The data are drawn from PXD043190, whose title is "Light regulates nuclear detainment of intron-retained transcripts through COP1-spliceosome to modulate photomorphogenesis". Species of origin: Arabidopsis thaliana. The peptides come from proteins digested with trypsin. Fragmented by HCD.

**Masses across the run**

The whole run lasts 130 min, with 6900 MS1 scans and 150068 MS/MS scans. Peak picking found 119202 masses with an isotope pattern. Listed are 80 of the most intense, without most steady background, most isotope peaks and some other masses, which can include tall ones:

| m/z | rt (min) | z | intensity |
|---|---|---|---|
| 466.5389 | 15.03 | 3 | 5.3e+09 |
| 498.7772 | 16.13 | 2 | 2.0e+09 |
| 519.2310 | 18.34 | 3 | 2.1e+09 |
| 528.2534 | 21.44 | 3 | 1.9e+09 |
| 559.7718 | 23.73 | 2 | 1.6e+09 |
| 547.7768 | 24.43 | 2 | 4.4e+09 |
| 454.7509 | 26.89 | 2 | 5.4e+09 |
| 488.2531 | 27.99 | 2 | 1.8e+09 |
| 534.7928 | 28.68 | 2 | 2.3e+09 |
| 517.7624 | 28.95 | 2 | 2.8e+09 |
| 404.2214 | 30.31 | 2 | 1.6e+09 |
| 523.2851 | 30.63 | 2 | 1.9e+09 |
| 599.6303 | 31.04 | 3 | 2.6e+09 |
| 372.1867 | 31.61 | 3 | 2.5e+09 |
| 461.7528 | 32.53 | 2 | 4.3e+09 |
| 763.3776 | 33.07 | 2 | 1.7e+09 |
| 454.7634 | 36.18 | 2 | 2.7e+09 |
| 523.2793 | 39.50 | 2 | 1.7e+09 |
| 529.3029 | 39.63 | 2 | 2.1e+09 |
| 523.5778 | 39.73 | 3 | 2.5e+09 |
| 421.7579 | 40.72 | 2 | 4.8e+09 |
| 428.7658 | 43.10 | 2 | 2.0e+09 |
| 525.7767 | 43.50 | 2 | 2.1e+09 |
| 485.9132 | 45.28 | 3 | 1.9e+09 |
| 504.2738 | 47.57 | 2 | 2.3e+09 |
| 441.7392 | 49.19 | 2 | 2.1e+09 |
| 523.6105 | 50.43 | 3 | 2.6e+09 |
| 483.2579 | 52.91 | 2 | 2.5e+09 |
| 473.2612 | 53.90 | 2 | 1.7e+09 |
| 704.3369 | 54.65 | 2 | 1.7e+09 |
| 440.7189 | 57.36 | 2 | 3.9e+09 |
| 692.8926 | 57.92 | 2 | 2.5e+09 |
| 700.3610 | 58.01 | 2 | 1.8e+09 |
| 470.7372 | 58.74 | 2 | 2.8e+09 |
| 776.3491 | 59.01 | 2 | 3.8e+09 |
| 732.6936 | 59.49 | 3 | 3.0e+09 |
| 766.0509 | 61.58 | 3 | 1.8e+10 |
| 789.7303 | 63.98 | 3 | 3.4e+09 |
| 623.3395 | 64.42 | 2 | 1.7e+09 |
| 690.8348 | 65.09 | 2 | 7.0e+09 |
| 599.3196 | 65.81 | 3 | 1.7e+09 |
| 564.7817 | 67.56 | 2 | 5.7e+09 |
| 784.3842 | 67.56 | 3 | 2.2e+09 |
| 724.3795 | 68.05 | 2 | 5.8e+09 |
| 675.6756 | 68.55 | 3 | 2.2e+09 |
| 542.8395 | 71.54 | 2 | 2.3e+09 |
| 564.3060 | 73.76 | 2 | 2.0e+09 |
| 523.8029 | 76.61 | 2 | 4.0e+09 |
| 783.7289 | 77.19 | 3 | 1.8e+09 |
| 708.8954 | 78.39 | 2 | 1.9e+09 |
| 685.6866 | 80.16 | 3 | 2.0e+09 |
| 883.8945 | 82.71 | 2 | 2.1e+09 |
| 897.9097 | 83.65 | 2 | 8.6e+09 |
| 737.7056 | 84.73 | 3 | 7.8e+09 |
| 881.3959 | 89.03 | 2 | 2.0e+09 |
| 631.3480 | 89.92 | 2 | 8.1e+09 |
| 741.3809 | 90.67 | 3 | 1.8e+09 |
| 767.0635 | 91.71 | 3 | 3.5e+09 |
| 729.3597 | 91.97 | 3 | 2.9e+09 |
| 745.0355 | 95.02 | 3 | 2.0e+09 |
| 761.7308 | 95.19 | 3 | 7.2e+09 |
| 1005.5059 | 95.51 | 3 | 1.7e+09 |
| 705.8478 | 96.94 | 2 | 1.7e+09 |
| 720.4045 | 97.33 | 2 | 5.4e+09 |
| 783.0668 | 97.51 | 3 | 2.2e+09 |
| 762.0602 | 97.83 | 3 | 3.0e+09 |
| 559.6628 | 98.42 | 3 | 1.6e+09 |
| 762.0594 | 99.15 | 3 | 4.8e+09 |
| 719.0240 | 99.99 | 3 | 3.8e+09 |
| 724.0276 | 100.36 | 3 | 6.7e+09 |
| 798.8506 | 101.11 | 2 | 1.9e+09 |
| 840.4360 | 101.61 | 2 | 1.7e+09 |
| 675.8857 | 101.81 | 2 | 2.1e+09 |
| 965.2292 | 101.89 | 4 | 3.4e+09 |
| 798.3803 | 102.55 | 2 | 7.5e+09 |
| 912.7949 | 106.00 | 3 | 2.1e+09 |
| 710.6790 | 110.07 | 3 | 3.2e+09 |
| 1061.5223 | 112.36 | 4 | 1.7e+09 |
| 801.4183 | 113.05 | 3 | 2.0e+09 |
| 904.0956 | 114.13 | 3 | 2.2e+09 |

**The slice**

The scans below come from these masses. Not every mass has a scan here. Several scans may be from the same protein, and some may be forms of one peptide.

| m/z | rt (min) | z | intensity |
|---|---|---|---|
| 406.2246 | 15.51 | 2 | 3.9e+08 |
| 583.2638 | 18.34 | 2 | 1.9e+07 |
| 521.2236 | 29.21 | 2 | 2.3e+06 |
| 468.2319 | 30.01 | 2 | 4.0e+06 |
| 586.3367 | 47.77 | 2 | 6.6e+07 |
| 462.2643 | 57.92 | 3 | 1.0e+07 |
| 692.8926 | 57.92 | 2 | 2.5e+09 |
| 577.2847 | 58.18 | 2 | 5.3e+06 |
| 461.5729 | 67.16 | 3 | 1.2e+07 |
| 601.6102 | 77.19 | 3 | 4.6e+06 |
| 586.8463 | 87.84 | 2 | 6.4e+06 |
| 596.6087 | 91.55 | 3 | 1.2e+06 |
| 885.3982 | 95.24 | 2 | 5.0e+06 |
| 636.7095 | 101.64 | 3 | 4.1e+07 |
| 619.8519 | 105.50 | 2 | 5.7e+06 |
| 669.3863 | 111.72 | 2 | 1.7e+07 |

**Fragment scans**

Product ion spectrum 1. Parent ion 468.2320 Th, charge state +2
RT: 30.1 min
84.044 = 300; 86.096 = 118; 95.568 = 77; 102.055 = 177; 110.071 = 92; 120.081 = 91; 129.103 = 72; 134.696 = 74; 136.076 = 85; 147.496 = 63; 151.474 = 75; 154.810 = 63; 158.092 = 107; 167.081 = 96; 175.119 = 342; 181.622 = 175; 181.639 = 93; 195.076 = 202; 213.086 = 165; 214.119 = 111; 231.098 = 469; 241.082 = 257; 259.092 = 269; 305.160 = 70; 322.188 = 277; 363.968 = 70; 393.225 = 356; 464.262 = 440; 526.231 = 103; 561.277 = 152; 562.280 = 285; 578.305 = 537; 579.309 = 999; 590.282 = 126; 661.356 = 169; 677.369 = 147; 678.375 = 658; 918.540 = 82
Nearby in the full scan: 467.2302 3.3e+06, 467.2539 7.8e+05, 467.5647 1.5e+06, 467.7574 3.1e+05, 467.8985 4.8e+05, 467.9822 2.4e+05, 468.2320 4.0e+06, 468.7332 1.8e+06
Proposed sequence: EEVNAAFR
Match probability: 0.99
Alternatives: none
Source protein: Glyceraldehyde-3-phosphate dehydrogenase GAPA1, chloroplastic (GAPA1, P25856) (or a close relative)
Annotated peaks: immonium E-H2O (84.044), a1 (102.055), immonium F (120.081), y1-NH3 (158.092), y1 (175.119), internal-VN (214.119), a2 (231.098), b2-H2O (241.082), b2 (259.092), y2-NH3 (305.160), y2 (322.188), y3 (393.225), y4 (464.262), y5-NH3 (561.277), y5 (578.305), y6 (677.369)

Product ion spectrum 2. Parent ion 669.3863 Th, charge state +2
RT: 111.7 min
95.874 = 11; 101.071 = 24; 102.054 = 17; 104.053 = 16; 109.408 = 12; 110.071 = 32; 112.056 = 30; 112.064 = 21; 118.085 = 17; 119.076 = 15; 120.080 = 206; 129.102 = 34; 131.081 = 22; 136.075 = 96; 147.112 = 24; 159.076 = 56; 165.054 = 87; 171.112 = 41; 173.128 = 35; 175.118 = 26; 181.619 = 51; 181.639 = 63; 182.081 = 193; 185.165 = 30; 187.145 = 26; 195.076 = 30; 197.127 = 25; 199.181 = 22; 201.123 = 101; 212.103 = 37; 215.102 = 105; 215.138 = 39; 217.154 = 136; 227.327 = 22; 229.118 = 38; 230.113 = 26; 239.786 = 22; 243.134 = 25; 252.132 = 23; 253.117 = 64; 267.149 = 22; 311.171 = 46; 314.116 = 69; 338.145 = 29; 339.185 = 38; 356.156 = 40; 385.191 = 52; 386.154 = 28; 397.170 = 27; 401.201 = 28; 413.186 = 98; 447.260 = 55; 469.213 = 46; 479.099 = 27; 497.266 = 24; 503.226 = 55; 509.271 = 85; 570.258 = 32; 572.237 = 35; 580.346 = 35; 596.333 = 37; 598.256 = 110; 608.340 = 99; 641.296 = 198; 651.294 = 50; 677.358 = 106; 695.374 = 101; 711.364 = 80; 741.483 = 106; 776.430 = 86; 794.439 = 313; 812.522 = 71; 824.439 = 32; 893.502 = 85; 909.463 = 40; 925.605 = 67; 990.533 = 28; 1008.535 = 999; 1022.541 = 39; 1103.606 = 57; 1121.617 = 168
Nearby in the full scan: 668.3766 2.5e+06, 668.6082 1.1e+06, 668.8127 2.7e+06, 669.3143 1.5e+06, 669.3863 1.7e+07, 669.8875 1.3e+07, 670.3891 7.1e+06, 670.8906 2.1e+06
Proposed sequence: VPTPNVSVVDLVV
Match probability: 0.98
Alternatives: none
Source protein: Glyceraldehyde-3-phosphate dehydrogenase GAPA1, chloroplastic (GAPA1, P25856) (or a close relative)
Annotated peaks: y1 (118.085), b2 (197.127), internal-DL-CO (201.123), internal-PN (212.103), internal-VD (215.102), y2 (217.154), internal-DL (229.118), internal-PNV (311.171), internal-SVVD (401.201), b5 (509.271), a6 (580.346), b6 (608.340), b7-H2O (677.358), b7 (695.374), b8-H2O (776.430), b8 (794.439), b9 (893.502), b10-H2O (990.533), b10 (1008.535), b11-H2O (1103.606), b11 (1121.617)

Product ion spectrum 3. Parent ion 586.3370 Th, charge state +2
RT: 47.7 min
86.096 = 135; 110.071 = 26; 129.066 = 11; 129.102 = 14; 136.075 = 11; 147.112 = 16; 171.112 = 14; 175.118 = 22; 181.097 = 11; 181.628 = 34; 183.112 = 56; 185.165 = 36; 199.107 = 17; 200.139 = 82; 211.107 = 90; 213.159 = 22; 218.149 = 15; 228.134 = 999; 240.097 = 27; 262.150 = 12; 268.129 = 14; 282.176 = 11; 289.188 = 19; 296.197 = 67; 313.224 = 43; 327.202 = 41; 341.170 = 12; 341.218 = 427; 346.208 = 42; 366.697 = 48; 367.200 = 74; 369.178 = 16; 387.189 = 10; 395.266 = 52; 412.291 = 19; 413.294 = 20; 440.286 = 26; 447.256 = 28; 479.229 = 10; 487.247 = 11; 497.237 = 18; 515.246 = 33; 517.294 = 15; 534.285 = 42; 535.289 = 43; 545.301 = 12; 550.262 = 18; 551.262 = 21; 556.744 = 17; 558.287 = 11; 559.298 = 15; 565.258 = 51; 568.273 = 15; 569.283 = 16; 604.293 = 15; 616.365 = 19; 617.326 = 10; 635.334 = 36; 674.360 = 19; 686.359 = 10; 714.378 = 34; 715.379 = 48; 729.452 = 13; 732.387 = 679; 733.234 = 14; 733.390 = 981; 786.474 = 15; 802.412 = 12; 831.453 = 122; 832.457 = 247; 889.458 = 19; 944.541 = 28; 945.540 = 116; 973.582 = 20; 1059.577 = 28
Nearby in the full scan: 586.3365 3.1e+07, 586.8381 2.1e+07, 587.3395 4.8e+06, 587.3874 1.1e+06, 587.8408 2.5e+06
Proposed sequence: LNIVPTSTGAAK
Match probability: 0.99
Alternatives: none
Source protein: Glyceraldehyde-3-phosphate dehydrogenase GAPA1, chloroplastic (GAPA1, P25856) (or a close relative)
Annotated peaks: immonium L/I (86.096), internal-GA (129.066), y1-H2O (129.102), y1 (147.112), internal-PT-CO (171.112), internal-PT-H2O (181.097), internal-IV-CO (185.165), internal-PT (199.107), a2 (200.139), b2-NH3 (211.107), internal-IV (213.159), y2 (218.149), b2 (228.134), y3 (289.188), a3 (313.224), internal-NIV (327.202), b3 (341.218), y4 (346.208), y8++ (366.697), internal-PTST (387.189), a4 (412.291), b4 (440.286), y5 (447.256), internal-PTSTGA (515.246), y6 (534.285), y7-H2O (617.326), y7 (635.334), y8-H2O (714.378), y8 (732.387), y9 (831.453), y10 (944.541)

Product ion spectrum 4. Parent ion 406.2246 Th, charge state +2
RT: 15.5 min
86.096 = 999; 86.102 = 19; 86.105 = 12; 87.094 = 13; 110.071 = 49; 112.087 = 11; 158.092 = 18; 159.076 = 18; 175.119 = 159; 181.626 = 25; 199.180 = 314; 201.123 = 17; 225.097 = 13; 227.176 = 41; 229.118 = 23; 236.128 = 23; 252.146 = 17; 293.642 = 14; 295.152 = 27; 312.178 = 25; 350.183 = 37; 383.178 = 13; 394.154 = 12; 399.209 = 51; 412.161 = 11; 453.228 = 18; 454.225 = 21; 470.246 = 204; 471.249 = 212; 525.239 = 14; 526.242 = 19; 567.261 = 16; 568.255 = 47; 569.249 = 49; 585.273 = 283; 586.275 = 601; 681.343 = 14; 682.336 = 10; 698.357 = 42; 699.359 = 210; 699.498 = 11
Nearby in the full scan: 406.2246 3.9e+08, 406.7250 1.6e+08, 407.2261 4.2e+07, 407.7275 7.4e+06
Proposed sequence: LLDASHR
Match probability: 0.99
Alternatives: none
Source protein: Glyceraldehyde-3-phosphate dehydrogenase GAPA1, chloroplastic (GAPA1, P25856) (or a close relative)
Annotated peaks: immonium L/I (86.096), immonium H (110.071), immonium R-NH3 (112.087), y1-NH3 (158.092), internal-AS (159.076), y1 (175.119), a2 (199.180), internal-LD-CO (201.123), internal-SH (225.097), b2 (227.176), internal-LD (229.118), y2-NH3 (295.152), y2 (312.178), y3 (399.209), y4 (470.246), y5-H2O (567.261), y5 (585.273), y6 (698.357)

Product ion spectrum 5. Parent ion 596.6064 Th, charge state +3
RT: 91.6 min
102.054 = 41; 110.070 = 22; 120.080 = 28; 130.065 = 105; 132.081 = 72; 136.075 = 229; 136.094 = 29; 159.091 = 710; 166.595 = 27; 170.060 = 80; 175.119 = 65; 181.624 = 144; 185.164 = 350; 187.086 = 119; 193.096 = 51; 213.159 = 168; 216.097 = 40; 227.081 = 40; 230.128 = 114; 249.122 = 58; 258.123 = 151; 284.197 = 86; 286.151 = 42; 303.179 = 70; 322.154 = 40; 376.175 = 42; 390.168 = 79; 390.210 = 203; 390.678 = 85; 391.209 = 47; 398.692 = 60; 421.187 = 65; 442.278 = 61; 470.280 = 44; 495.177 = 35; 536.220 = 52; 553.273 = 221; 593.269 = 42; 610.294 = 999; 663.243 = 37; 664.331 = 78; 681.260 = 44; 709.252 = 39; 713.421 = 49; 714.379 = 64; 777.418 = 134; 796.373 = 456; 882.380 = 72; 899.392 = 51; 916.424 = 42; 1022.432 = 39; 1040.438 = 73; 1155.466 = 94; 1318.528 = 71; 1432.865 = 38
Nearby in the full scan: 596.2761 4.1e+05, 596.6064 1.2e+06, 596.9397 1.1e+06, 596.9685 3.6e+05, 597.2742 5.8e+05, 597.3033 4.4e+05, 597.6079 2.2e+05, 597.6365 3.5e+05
Proposed sequence: VIAWYDN[Deamidated]EWGYSQR
Match probability: 0.98
Alternatives: none
Source protein: Glyceraldehyde-3-phosphate dehydrogenase GAPA1, chloroplastic (GAPA1, P25856) (or a close relative)
Annotated peaks: immonium E (102.054), immonium Y (136.075), immonium W (159.091), y1 (175.119), a2 (185.164), b2 (213.159), internal-SQ (216.097), internal-AW-CO (230.128), internal-AW (258.123), b3 (284.197), y2-NH3 (286.151), y2 (303.179), y3 (390.210), y6++ (398.692), internal-AWY (421.187), a4 (442.278), b4 (470.280), y4 (553.273), y5-NH3 (593.269), y5 (610.294), y6 (796.373), y8-H2O (1022.432), y8 (1040.438), y9 (1155.466), y10 (1318.528)

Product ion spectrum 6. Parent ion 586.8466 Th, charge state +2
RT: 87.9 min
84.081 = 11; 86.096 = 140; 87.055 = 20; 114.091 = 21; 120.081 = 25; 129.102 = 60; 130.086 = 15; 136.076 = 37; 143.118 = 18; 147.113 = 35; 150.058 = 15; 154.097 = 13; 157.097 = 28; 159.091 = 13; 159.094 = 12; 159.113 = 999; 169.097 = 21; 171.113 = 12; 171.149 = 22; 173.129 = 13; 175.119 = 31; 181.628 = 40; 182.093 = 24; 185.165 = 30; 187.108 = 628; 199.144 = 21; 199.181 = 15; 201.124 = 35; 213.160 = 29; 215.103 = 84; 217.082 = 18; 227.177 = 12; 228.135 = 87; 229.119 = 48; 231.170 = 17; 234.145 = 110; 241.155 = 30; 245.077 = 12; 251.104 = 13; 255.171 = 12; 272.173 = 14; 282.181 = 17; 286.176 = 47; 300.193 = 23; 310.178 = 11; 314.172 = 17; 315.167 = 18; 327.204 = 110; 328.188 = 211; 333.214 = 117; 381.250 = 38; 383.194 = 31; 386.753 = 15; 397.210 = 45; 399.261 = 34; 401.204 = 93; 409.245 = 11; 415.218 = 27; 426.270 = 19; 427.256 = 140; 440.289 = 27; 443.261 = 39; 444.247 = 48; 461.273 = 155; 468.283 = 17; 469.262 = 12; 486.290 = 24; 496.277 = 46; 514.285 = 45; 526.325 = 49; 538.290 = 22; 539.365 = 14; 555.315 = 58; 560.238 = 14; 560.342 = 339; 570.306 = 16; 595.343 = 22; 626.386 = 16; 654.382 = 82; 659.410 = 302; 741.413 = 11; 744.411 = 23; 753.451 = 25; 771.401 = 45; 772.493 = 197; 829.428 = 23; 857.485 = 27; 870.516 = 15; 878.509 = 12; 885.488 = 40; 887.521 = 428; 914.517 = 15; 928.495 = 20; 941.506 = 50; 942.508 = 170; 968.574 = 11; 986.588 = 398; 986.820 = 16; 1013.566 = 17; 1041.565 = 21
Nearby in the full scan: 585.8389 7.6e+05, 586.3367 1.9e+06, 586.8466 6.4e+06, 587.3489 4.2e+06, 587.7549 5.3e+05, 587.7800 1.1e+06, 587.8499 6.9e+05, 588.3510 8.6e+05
Proposed sequence: SVVDLVVQVSK
Match probability: 0.99
Alternatives: none
Source protein: Glyceraldehyde-3-phosphate dehydrogenase GAPA1, chloroplastic (GAPA1, P25856) (or a close relative)
Annotated peaks: immonium K-NH3 (84.081), immonium L/I (86.096), y1-H2O (129.102), y1-NH3 (130.086), y1 (147.113), a2 (159.113), b2-H2O (169.097), internal-VV-CO (171.149), internal-LV-CO (185.165), b2 (187.108), internal-VV (199.144), internal-DL-CO (201.124), internal-LV (213.160), internal-VD (215.103), internal-VQ (228.135), internal-DL (229.119), y2 (234.145), b3 (286.176), internal-VVD (314.172), internal-QVS (315.167), internal-VVQ (327.204), internal-VDL (328.188), y3 (333.214), b4-H2O (383.194), y7++ (386.753), b4 (401.204), internal-VVQV (426.270), internal-VVDL (427.256), internal-LVVQ (440.289), y4-H2O (443.261), y4-NH3 (444.247), y4 (461.273), a5 (486.290), b5-H2O (496.277), b5 (514.285), y5 (560.342), b6-H2O (595.343), y6 (659.410), y7 (772.493), y8 (887.521), y9-H2O (968.574), y9 (986.588)

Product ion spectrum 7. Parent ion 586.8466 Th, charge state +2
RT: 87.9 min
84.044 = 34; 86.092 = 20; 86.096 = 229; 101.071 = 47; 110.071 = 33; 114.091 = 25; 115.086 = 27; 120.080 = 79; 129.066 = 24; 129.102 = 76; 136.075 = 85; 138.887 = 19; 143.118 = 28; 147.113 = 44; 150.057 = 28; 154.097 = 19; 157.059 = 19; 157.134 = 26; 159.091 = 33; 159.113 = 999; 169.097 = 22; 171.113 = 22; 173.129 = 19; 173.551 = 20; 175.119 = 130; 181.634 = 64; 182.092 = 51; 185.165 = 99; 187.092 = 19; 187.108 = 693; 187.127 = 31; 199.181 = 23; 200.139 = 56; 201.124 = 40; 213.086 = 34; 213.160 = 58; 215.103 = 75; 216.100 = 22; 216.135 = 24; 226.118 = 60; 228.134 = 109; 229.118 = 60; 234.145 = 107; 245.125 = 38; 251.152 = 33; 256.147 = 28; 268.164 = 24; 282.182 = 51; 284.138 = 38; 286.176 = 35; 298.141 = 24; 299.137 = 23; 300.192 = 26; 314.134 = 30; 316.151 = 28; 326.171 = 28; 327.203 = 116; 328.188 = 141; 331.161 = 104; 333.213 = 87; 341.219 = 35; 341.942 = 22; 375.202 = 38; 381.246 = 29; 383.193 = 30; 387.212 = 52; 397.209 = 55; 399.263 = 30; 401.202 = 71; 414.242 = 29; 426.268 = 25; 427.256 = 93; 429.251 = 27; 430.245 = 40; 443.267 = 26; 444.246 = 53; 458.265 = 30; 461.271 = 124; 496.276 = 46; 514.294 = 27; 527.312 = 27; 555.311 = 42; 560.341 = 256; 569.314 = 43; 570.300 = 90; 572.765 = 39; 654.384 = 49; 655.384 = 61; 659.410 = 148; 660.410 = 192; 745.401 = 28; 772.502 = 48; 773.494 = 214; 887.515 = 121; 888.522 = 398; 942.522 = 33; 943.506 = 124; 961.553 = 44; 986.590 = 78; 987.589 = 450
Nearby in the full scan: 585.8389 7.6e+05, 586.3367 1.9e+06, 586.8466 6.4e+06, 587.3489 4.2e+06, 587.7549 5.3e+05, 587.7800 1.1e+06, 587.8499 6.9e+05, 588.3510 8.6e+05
Same precursor as scan 6 and at about the same time. The peaks in common include that scan's y2, y3, y4, y5, y6, y7, y8 and y9.
Proposed sequence: SVVDLVVQVSK
Match probability: 0.99
Alternatives: none
Source protein: Glyceraldehyde-3-phosphate dehydrogenase GAPA1, chloroplastic (GAPA1, P25856) (or a close relative)
Annotated peaks: immonium Q-NH3 (84.044), immonium L/I (86.096), immonium Q (101.071), y1-H2O (129.102), y1 (147.113), a2 (159.113), b2-H2O (169.097), internal-LV-CO (185.165), b2 (187.108), internal-VQ-CO (200.139), internal-DL-CO (201.124), internal-LV (213.160), internal-VD (215.103), y2-H2O (216.135), internal-VQ (228.134), internal-DL (229.118), y2 (234.145), b3-H2O (268.164), b3 (286.176), internal-VVQ (327.203), internal-VDL (328.188), y3 (333.213), b4-H2O (383.193), b4 (401.202), internal-VVQV (426.268), internal-VVDL (427.256), y4-H2O (443.267), y4-NH3 (444.246), y4 (461.271), b5-H2O (496.276), b5 (514.294), y5 (560.341), y6 (659.410), y7 (772.502), y8 (887.515), y9 (986.590)

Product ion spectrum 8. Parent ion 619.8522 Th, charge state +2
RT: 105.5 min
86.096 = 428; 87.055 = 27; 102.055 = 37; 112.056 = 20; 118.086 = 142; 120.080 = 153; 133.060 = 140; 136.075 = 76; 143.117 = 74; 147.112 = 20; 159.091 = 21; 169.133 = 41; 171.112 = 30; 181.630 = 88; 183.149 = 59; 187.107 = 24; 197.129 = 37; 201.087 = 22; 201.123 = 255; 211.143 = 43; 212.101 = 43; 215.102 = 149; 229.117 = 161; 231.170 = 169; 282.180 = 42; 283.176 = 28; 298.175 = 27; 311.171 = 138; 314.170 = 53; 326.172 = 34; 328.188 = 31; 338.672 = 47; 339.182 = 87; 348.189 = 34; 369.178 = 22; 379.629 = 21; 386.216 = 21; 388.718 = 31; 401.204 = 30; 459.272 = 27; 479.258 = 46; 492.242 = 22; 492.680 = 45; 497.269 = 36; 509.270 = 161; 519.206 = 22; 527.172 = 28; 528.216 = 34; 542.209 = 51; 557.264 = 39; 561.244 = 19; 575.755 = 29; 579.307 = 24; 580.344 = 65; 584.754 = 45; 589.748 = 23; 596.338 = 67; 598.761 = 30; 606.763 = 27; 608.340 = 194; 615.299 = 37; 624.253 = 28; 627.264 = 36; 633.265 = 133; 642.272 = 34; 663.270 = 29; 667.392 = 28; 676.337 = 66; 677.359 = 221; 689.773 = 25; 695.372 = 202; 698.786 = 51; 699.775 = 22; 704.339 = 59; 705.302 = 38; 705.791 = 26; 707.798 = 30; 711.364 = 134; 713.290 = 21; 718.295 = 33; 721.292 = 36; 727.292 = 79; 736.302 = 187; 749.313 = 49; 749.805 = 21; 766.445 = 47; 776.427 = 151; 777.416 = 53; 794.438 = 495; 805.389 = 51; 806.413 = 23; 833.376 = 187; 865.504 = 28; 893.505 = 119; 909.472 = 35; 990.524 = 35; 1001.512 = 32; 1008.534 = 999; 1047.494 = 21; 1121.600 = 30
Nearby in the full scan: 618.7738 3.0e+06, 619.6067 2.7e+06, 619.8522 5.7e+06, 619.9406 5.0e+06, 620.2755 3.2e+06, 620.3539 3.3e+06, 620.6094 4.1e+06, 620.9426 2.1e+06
Against scan 2, the neutral mass is about 99.07 Da lighter. Recurring here: that scan's b2, b5, b6, b7, b8, b9, b10 and y1.
Proposed sequence: VPTPNVSVVDLV
Match probability: 0.98
Alternatives: none
Source protein: Glyceraldehyde-3-phosphate dehydrogenase GAPA1, chloroplastic (GAPA1, P25856) (or a close relative)
Annotated peaks: immonium L/I (86.096), immonium N (87.055), y1 (118.086), a2 (169.133), internal-VS (187.107), b2 (197.129), internal-DL-CO (201.123), internal-PN (212.101), internal-VD (215.102), internal-DL (229.117), y2 (231.170), b3 (298.175), internal-PNV (311.171), internal-VVD (314.170), y3-H2O (328.188), internal-SVVD (401.204), b5-NH3 (492.242), internal-PNVSV (497.269), b5 (509.270), a6 (580.344), internal-PNVSVV (596.338), b6 (608.340), b7-H2O (677.359), b7 (695.372), a8 (766.445), b8-H2O (776.427), b8-NH3 (777.416), b8 (794.438), b9 (893.505), b10-H2O (990.524), b10 (1008.534)

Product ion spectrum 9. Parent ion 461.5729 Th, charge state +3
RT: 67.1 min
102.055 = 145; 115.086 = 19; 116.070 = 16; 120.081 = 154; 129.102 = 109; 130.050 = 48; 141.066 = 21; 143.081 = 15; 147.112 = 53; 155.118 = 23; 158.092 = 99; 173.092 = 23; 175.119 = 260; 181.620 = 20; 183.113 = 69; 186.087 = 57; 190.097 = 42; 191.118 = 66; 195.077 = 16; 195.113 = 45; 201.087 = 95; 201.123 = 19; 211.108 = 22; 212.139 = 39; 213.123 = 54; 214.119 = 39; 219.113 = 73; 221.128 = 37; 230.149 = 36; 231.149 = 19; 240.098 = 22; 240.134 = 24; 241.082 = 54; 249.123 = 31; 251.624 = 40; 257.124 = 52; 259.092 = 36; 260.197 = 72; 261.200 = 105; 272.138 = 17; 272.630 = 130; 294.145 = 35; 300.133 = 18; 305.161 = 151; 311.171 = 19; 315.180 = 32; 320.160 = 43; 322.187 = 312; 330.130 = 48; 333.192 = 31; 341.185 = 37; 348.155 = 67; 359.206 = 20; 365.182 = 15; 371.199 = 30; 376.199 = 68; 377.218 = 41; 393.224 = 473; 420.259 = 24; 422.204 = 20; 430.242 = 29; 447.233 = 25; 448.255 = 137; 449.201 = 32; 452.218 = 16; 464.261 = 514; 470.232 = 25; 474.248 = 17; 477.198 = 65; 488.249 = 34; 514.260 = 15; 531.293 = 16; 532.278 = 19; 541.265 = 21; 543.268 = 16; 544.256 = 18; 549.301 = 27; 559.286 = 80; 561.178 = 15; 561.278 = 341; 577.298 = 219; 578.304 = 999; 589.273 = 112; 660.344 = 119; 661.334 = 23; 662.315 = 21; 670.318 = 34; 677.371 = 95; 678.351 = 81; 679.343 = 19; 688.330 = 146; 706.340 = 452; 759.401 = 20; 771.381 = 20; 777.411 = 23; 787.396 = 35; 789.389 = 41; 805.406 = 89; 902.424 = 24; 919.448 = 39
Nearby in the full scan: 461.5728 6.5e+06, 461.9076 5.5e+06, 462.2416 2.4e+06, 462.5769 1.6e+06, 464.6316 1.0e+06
Compared with scan 1, the neutral mass is about 447.25 Da heavier. The peaks in common include that scan's y1, y2, y3, y4, y5 and y6. Shifted by that mass: that scan's b2 to 706.340 (b6 here).
Proposed sequence: KTFAEEVNAAFR
Match probability: 0.99
Alternatives: none
Source protein: Glyceraldehyde-3-phosphate dehydrogenase GAPA1, chloroplastic (GAPA1, P25856) (or a close relative)
Annotated peaks: immonium E (102.055), internal-AA-CO (115.086), immonium F (120.081), internal-AA (143.081), y1-NH3 (158.092), internal-AE-CO (173.092), y1 (175.119), internal-NA (186.087), internal-FA-CO (191.118), internal-AE (201.087), b2-H2O (212.139), b2-NH3 (213.123), internal-VN (214.119), internal-FA (219.113), internal-TF-CO (221.128), b2 (230.149), internal-EE-H2O (241.082), internal-TF (249.123), internal-NAA (257.124), internal-EE (259.092), y2-NH3 (305.161), internal-TFA (320.160), y2 (322.187), internal-AEE (330.130), internal-FAE (348.155), b3-H2O (359.206), y3-NH3 (376.199), b3 (377.218), y3 (393.224), a4 (420.259), b4-H2O (430.242), y4-NH3 (447.233), b4 (448.255), internal-TFAE (449.201), y4 (464.261), internal-FAEE (477.198), a5 (549.301), b5-H2O (559.286), y5-NH3 (561.278), b5 (577.298), y5 (578.304), y6-NH3 (660.344), y6 (677.371), b6-H2O (688.330), b6 (706.340), a7 (777.411), b7-H2O (787.396), y7-NH3 (789.389), b7 (805.406), b8-NH3 (902.424), b8 (919.448)

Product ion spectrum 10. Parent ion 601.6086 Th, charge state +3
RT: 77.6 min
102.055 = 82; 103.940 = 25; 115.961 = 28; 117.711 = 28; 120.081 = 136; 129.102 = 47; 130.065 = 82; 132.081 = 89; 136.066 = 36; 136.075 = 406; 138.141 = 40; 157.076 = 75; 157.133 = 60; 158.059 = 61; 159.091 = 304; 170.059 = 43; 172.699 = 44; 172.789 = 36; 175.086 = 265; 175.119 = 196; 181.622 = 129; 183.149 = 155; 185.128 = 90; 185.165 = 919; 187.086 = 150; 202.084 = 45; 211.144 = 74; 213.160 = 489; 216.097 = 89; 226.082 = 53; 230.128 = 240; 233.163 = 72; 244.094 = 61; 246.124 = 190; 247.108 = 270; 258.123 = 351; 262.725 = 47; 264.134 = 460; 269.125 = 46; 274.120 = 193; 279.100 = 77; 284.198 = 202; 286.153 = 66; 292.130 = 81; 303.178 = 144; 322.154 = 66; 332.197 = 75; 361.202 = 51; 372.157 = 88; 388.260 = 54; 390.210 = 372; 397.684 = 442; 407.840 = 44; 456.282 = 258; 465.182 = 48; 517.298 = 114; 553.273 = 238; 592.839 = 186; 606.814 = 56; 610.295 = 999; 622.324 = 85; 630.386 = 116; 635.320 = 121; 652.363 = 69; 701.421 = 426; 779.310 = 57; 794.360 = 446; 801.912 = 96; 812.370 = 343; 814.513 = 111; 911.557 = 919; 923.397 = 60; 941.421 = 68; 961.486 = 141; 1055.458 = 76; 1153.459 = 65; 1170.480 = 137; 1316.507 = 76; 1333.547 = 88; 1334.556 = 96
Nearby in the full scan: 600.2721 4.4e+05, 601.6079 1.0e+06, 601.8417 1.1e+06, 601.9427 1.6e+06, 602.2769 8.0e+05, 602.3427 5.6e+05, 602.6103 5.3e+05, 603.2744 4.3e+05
Against scan 5, this peptide measures about 15.01 Da heavier. Recurring here: that scan's b2, b3, y1, y2, y3, y4 and y5. Moved by the same mass: scan 5's y8 to 1055.458, y9 to 1170.480, y10 to 1333.547.
Proposed sequence: VIAWYDNEW[Oxidation]GYSQR
Match probability: 0.90
Alternatives: none
Source protein: Glyceraldehyde-3-phosphate dehydrogenase GAPA1, chloroplastic (GAPA1, P25856) (or a close relative)
Annotated peaks: immonium E (102.055), immonium Y (136.075), internal-IA-CO (157.133), immonium W (159.091), y1 (175.119), internal-IA (185.128), a2 (185.165), b2 (213.160), internal-SQ (216.097), internal-NE-H2O (226.082), internal-AW-CO (230.128), internal-NE (244.094), internal-AW (258.123), internal-YD (279.100), b3 (284.198), y2-NH3 (286.153), y2 (303.178), y3 (390.210), y6-H2O++ (397.684), y4 (553.273), y5 (610.295), y6-H2O (794.360), y6 (812.370), y7-H2O (923.397), y7 (941.421), y8 (1055.458), y9-NH3 (1153.459), y9 (1170.480), y10 (1333.547), y10 isotope (1334.556)

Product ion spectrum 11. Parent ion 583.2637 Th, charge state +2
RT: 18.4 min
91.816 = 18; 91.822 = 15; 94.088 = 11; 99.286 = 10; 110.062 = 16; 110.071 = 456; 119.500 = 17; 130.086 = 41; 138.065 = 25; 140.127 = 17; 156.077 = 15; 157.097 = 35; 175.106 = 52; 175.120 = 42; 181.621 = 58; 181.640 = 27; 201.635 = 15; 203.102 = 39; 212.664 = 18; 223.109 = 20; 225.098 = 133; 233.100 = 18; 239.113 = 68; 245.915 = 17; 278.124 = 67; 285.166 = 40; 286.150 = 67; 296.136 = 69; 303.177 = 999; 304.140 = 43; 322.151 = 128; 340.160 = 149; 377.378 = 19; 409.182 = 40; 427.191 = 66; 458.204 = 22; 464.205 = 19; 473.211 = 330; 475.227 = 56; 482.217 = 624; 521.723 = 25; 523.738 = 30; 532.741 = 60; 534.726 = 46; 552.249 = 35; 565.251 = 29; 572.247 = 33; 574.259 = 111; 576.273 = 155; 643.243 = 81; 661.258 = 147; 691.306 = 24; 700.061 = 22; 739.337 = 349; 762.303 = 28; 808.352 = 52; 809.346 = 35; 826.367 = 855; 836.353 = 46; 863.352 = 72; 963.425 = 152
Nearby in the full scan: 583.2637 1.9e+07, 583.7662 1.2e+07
Proposed sequence: TTHSYTGDQR
Match probability: 0.99
Alternatives: none
Source protein: Glyceraldehyde-3-phosphate dehydrogenase GAPA1, chloroplastic (GAPA1, P25856) (or a close relative)
Annotated peaks: immonium H (110.071), a2 (175.106), y1 (175.120), b2 (203.102), internal-HS (225.098), internal-TH (239.113), y2-H2O (285.166), y2-NH3 (286.150), y2 (303.177), b3-H2O (322.151), b3 (340.160), b4-H2O (409.182), b4 (427.191), y4-NH3 (458.204), y8-H2O++ (473.211), y4 (475.227), y8++ (482.217), y9-H2O++ (523.738), y9++ (532.741), b5-H2O (572.247), prec-H2O++ (574.259), y5 (576.273), b6 (691.306), y6 (739.337), y7-H2O (808.352), y7-NH3 (809.346), y7 (826.367), b8 (863.352), y8 (963.425)

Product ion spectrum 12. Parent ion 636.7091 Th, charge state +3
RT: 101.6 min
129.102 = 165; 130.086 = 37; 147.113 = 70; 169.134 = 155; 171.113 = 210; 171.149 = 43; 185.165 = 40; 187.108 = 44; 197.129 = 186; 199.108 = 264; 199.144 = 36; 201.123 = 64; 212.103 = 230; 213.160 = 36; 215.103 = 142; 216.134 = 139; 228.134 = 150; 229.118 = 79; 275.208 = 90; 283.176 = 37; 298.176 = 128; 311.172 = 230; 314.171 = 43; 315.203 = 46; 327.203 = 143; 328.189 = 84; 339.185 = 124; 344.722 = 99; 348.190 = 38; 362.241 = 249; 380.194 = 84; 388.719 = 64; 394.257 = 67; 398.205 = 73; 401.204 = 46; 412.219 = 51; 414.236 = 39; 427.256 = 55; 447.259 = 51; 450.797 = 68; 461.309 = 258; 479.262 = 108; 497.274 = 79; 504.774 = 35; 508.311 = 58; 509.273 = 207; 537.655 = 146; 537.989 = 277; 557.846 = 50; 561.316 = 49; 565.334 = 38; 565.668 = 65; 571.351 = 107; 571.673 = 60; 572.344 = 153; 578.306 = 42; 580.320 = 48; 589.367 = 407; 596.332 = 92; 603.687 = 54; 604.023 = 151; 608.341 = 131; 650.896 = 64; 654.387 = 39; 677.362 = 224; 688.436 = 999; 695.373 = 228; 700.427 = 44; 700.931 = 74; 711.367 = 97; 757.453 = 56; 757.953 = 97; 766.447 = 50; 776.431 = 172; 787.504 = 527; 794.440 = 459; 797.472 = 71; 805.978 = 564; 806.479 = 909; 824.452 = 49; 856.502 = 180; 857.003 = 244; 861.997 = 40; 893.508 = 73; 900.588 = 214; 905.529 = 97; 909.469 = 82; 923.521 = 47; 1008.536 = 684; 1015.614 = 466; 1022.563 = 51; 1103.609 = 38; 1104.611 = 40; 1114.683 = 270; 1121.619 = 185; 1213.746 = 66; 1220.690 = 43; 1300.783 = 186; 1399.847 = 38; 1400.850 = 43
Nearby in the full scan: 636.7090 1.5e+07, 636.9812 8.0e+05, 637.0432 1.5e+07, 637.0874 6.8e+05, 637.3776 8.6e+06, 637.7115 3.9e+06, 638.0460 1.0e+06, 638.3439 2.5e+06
Proposed sequence: PVTPNVSVVDLVVQVSKK
Match probability: 0.45
Alternatives: VPTPNVSVVDLVVQVSKK (0.30); other (0.25)
The order of two neighbouring residues is in doubt.
Annotated peaks for the first candidate: y1-H2O (129.102), y1-NH3 (130.086), y1 (147.113), a2 (169.134), internal-TP-CO (171.113), internal-VV-CO (171.149), internal-LV-CO (185.165), internal-VS (187.108), b2 (197.129), internal-TP (199.108), internal-VV (199.144), internal-VT (201.123), internal-PN (212.103), internal-LV (213.160), internal-VD (215.103), internal-SK (216.134), internal-VQ (228.134), internal-DL (229.118), y2 (275.208), b3 (298.176), internal-PNV (311.172), internal-VVD (314.171), internal-VSK (315.203), internal-VVQ (327.203), internal-VDL (328.189), y6++ (344.722), y3 (362.241), y7++ (394.257), internal-PNVS (398.205), internal-SVVD (401.204), internal-VTPN (412.219), internal-VQVS (414.236), internal-VVDL (427.256), y8++ (450.797), y4 (461.309), internal-PNVSV (497.274), y9++ (508.311), b5 (509.273), y15+++ (537.655), y15+++ isotope (537.989), y10++ (557.846), y5-NH3 (572.344), y5 (589.367), b6 (608.341), y12++ (650.896), b7-H2O (677.362), y6 (688.436), b7 (695.373), y13++ (700.427), y13++ isotope (700.931), y14++ (757.453), y14++ isotope (757.953), a8 (766.447), b8-H2O (776.431), y7 (787.504), b8 (794.440), y15-NH3++ (797.472), y15++ (805.978), y15++ isotope (806.479), y16++ (856.502), y16++ isotope (857.003), b9 (893.508), y8 (900.588), b10 (1008.536), y9 (1015.614), b11-H2O (1103.609), b11-H2O isotope (1104.611), y10 (1114.683), b11 (1121.619), y11 (1213.746), b12 (1220.690), y12 (1300.783), y13 (1399.847), y13 isotope (1400.850)

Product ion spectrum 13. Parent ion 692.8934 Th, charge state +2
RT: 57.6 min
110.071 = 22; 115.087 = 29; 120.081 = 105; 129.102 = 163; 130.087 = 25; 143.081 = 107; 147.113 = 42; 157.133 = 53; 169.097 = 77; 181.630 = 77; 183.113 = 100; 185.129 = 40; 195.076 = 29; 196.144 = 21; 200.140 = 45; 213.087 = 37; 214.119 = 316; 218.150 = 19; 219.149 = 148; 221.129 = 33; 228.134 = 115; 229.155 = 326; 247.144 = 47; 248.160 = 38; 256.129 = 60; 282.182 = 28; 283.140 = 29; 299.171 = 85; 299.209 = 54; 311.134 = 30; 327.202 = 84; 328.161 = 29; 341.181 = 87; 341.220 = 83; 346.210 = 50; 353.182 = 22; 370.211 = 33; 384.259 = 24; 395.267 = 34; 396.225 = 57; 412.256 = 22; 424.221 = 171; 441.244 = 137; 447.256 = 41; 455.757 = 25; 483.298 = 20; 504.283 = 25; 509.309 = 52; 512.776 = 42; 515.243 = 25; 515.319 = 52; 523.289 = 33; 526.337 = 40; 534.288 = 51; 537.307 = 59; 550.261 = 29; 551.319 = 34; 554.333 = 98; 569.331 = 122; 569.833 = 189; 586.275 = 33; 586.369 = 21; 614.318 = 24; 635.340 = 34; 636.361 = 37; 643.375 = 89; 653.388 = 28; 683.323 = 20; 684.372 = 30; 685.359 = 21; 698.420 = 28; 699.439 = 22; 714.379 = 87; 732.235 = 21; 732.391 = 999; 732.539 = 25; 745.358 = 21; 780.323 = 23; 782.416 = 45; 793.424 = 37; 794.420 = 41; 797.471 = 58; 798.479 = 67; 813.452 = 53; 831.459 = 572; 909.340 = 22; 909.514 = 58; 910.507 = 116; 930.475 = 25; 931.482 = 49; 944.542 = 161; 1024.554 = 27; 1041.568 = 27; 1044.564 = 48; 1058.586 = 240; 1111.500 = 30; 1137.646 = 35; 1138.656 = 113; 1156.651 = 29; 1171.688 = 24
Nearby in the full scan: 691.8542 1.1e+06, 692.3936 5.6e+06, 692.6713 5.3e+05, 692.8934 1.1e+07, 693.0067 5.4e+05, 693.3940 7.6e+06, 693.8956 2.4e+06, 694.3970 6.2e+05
Relative to scan 3, this peptide measures about 213.11 Da heavier. The peaks in common include that scan's y2, y4, y5, y6, y7, y8, y9 and y10. Shifted by that mass: scan 3's b2 to 441.244 (b5 here), b3 to 554.333 (b6 here).
Proposed sequence: AAALNIVPTSTGAAK
Match probability: 0.99
Alternatives: none
Source protein: Glyceraldehyde-3-phosphate dehydrogenase GAPA1, chloroplastic (GAPA1, P25856) (or a close relative)
Annotated peaks: a2 (115.087), y1-H2O (129.102), y1-NH3 (130.087), b2 (143.081), y1 (147.113), internal-AL-CO (157.133), internal-AL (185.129), y2-H2O (200.140), b3 (214.119), y2 (218.150), internal-LN (228.134), internal-ALN (299.171), a4 (299.209), b4 (327.202), internal-LNI (341.220), y4 (346.210), internal-AALN (370.211), internal-ALNI (412.256), b5-NH3 (424.221), b5 (441.244), y5 (447.256), internal-PTSTGA (515.243), a6 (526.337), y6 (534.288), b6-NH3 (537.307), b6 (554.333), y7 (635.340), prec-NH3++ (684.372), y8-H2O (714.379), y8 (732.391), y9-H2O (813.452), y9 (831.459), y10 (944.542), y11-NH3 (1041.568), y11 (1058.586)

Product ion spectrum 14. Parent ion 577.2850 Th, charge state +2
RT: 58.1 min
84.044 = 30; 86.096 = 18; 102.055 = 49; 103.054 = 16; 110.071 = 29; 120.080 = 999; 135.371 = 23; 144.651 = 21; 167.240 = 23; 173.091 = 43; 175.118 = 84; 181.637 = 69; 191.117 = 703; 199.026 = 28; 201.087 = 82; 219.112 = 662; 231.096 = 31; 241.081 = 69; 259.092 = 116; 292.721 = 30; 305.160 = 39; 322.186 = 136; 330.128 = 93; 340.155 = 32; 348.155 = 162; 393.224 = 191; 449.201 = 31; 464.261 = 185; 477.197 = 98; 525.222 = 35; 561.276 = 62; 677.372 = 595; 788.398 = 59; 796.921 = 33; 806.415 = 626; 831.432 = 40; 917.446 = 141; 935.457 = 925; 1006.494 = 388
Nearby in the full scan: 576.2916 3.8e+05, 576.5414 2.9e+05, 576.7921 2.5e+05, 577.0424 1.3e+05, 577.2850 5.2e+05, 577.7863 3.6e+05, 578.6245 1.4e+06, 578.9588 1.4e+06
Against scan 1, this peptide measures about 218.11 Da heavier. The peaks in common include that scan's y1, y2, y3, y4 and y6. Moved by the same mass: that scan's b2 to 477.197 (b4 here).
Proposed sequence: FAEEVNAAFR
Match probability: 0.99
Alternatives: none
Source protein: Glyceraldehyde-3-phosphate dehydrogenase GAPA1, chloroplastic (GAPA1, P25856) (or a close relative)
Annotated peaks: immonium E-H2O (84.044), immonium E (102.055), immonium F (120.080), internal-AE-CO (173.091), y1 (175.118), a2 (191.117), internal-AE (201.087), b2 (219.112), internal-EE-CO (231.096), internal-EE-H2O (241.081), internal-EE (259.092), y2-NH3 (305.160), y2 (322.186), internal-AEE (330.128), b3 (348.155), y3 (393.224), a4 (449.201), y4 (464.261), b4 (477.197), y5-NH3 (561.276), y6 (677.372), y7-H2O (788.398), y7 (806.415), y8-H2O (917.446), y8 (935.457), y9 (1006.494)

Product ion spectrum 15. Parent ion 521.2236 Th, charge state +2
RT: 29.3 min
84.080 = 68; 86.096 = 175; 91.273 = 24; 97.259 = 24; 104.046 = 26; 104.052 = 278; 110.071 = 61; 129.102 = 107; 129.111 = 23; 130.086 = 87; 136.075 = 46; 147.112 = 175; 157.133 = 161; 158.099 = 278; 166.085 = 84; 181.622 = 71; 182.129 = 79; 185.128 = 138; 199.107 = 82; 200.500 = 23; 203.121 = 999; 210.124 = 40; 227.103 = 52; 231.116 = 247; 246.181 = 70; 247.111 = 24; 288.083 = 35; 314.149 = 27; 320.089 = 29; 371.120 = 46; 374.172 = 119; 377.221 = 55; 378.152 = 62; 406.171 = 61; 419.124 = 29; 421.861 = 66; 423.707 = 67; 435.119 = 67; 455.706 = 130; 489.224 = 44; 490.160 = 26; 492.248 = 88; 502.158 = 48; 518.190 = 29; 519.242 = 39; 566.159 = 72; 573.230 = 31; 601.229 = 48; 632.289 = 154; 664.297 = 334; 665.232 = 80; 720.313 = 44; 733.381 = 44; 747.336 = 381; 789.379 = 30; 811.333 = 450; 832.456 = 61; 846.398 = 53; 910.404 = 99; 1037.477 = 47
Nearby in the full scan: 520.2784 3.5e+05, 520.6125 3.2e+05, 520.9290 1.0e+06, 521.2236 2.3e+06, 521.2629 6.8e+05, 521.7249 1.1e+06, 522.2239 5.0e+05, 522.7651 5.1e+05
Proposed sequence: MVM[Oxidation]GDDMVK
Match probability: 0.99
Alternatives: none
Source protein: Glyceraldehyde-3-phosphate dehydrogenase GAPA1, chloroplastic (GAPA1, P25856) (or a close relative)
Annotated peaks: immonium K-NH3 (84.080), immonium M (104.052), y1-H2O (129.102), y1-NH3 (130.086), y1 (147.112), a2 (203.121), b2 (231.116), y2 (246.181), internal-VM[Oxidation] (247.111), internal-GDD (288.083), internal-M[Oxidation]GD (320.089), y7-CH4SO++ (374.172), y3 (377.221), b3 (378.152), y7++ (406.171), internal-GDDM (419.124), y8-CH4SO++ (423.707), internal-M[Oxidation]GDD (435.119), y8++ (455.706), prec-CH4SO++ (489.224), y4 (492.248), b6-CH4SO (601.229), y6 (664.297), b6 (665.232), y7-CH4SO (747.336), y7 (811.333), y8-CH4SO (846.398), y8 (910.404)

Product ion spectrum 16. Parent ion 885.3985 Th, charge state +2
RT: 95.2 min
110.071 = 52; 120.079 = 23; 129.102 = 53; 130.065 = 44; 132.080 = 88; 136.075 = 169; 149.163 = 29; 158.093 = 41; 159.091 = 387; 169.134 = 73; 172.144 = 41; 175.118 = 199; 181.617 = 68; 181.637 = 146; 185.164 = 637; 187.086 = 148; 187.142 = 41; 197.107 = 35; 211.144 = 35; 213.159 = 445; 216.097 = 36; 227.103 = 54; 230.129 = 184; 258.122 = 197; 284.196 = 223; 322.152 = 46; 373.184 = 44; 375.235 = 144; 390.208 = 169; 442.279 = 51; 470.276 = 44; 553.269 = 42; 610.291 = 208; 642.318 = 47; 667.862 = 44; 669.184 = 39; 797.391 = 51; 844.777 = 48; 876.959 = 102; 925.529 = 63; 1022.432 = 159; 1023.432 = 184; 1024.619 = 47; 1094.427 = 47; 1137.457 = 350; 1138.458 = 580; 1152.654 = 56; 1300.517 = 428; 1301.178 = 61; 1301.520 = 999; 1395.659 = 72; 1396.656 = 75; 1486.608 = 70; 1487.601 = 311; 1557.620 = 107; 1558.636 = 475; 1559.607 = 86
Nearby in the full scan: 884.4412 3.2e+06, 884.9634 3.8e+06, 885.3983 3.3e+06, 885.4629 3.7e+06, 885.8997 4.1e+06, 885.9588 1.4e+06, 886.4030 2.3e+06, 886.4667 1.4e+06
Against scan 5, the neutral mass is about 18.01 Da lighter. The peaks in common include that scan's b2, b3, b4, y1, y3, y4 and y5. Shifted by that mass: scan 5's y8 to 1022.432, y9 to 1137.457, y10 to 1300.517.
Proposed sequence: VIAWYDN[Ammonia-loss]EWGYSQR
Match probability: 0.70
Alternatives: other (0.30)
Source protein: Glyceraldehyde-3-phosphate dehydrogenase GAPA1, chloroplastic (GAPA1, P25856) (or a close relative), if the peptide is right
Annotated peaks: immonium Y (136.075), y1-NH3 (158.093), immonium W (159.091), y1 (175.118), a2 (185.164), b2 (213.159), internal-SQ (216.097), internal-AW-CO (230.129), internal-AW (258.122), b3 (284.196), y3-NH3 (373.184), y3 (390.208), a4 (442.279), b4 (470.276), y4 (553.269), y5 (610.291), y8 (1022.432), y8 isotope (1023.432), y9 (1137.457), y10 (1300.517), y11 (1486.608), y12 (1557.620)

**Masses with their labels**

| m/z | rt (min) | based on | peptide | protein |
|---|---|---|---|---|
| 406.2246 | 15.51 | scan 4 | LLDASHR | GAPA1 (or a close relative) |
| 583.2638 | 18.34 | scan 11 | TTHSYTGDQR | GAPA1 (or a close relative) |
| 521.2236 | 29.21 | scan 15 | MVM[Oxidation]GDDMVK | GAPA1 (or a close relative) |
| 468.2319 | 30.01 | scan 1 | EEVNAAFR | GAPA1 (or a close relative) |
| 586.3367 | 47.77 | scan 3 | LNIVPTSTGAAK | GAPA1 (or a close relative) |
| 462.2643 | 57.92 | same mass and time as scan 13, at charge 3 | AAALNIVPTSTGAAK | GAPA1 (or a close relative) |
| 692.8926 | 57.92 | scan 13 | AAALNIVPTSTGAAK | GAPA1 (or a close relative) |
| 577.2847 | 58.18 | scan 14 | FAEEVNAAFR | GAPA1 (or a close relative) |
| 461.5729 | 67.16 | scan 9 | KTFAEEVNAAFR | GAPA1 (or a close relative) |
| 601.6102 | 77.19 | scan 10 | VIAWYDNEW[Oxidation]GYSQR | GAPA1 (or a close relative) |
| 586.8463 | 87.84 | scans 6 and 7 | SVVDLVVQVSK | GAPA1 (or a close relative) |
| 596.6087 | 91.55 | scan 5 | VIAWYDN[Deamidated]EWGYSQR | GAPA1 (or a close relative) |
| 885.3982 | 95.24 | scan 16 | VIAWYDN[Ammonia-loss]EWGYSQR (uncertain) | GAPA1 (or a close relative), if the peptide is right |
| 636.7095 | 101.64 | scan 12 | PVTPNVSVVDLVVQVSKK (only a guess) | - |
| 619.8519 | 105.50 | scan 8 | VPTPNVSVVDLV | GAPA1 (or a close relative) |
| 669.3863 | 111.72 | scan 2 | VPTPNVSVVDLVV | GAPA1 (or a close relative) |

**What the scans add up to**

- Scans 1, 2, 3, 4, 5, 6, 7, 8, 9, 10, 11, 13, 14 and 15: 12 peptides of Glyceraldehyde-3-phosphate dehydrogenase GAPA1, chloroplastic (GAPA1, P25856). These scans cover residues 238-254, 261-275, 295-323 and 361-383 of its 396 residues. Each could also come from a close relative. Scan 16 may belong here too.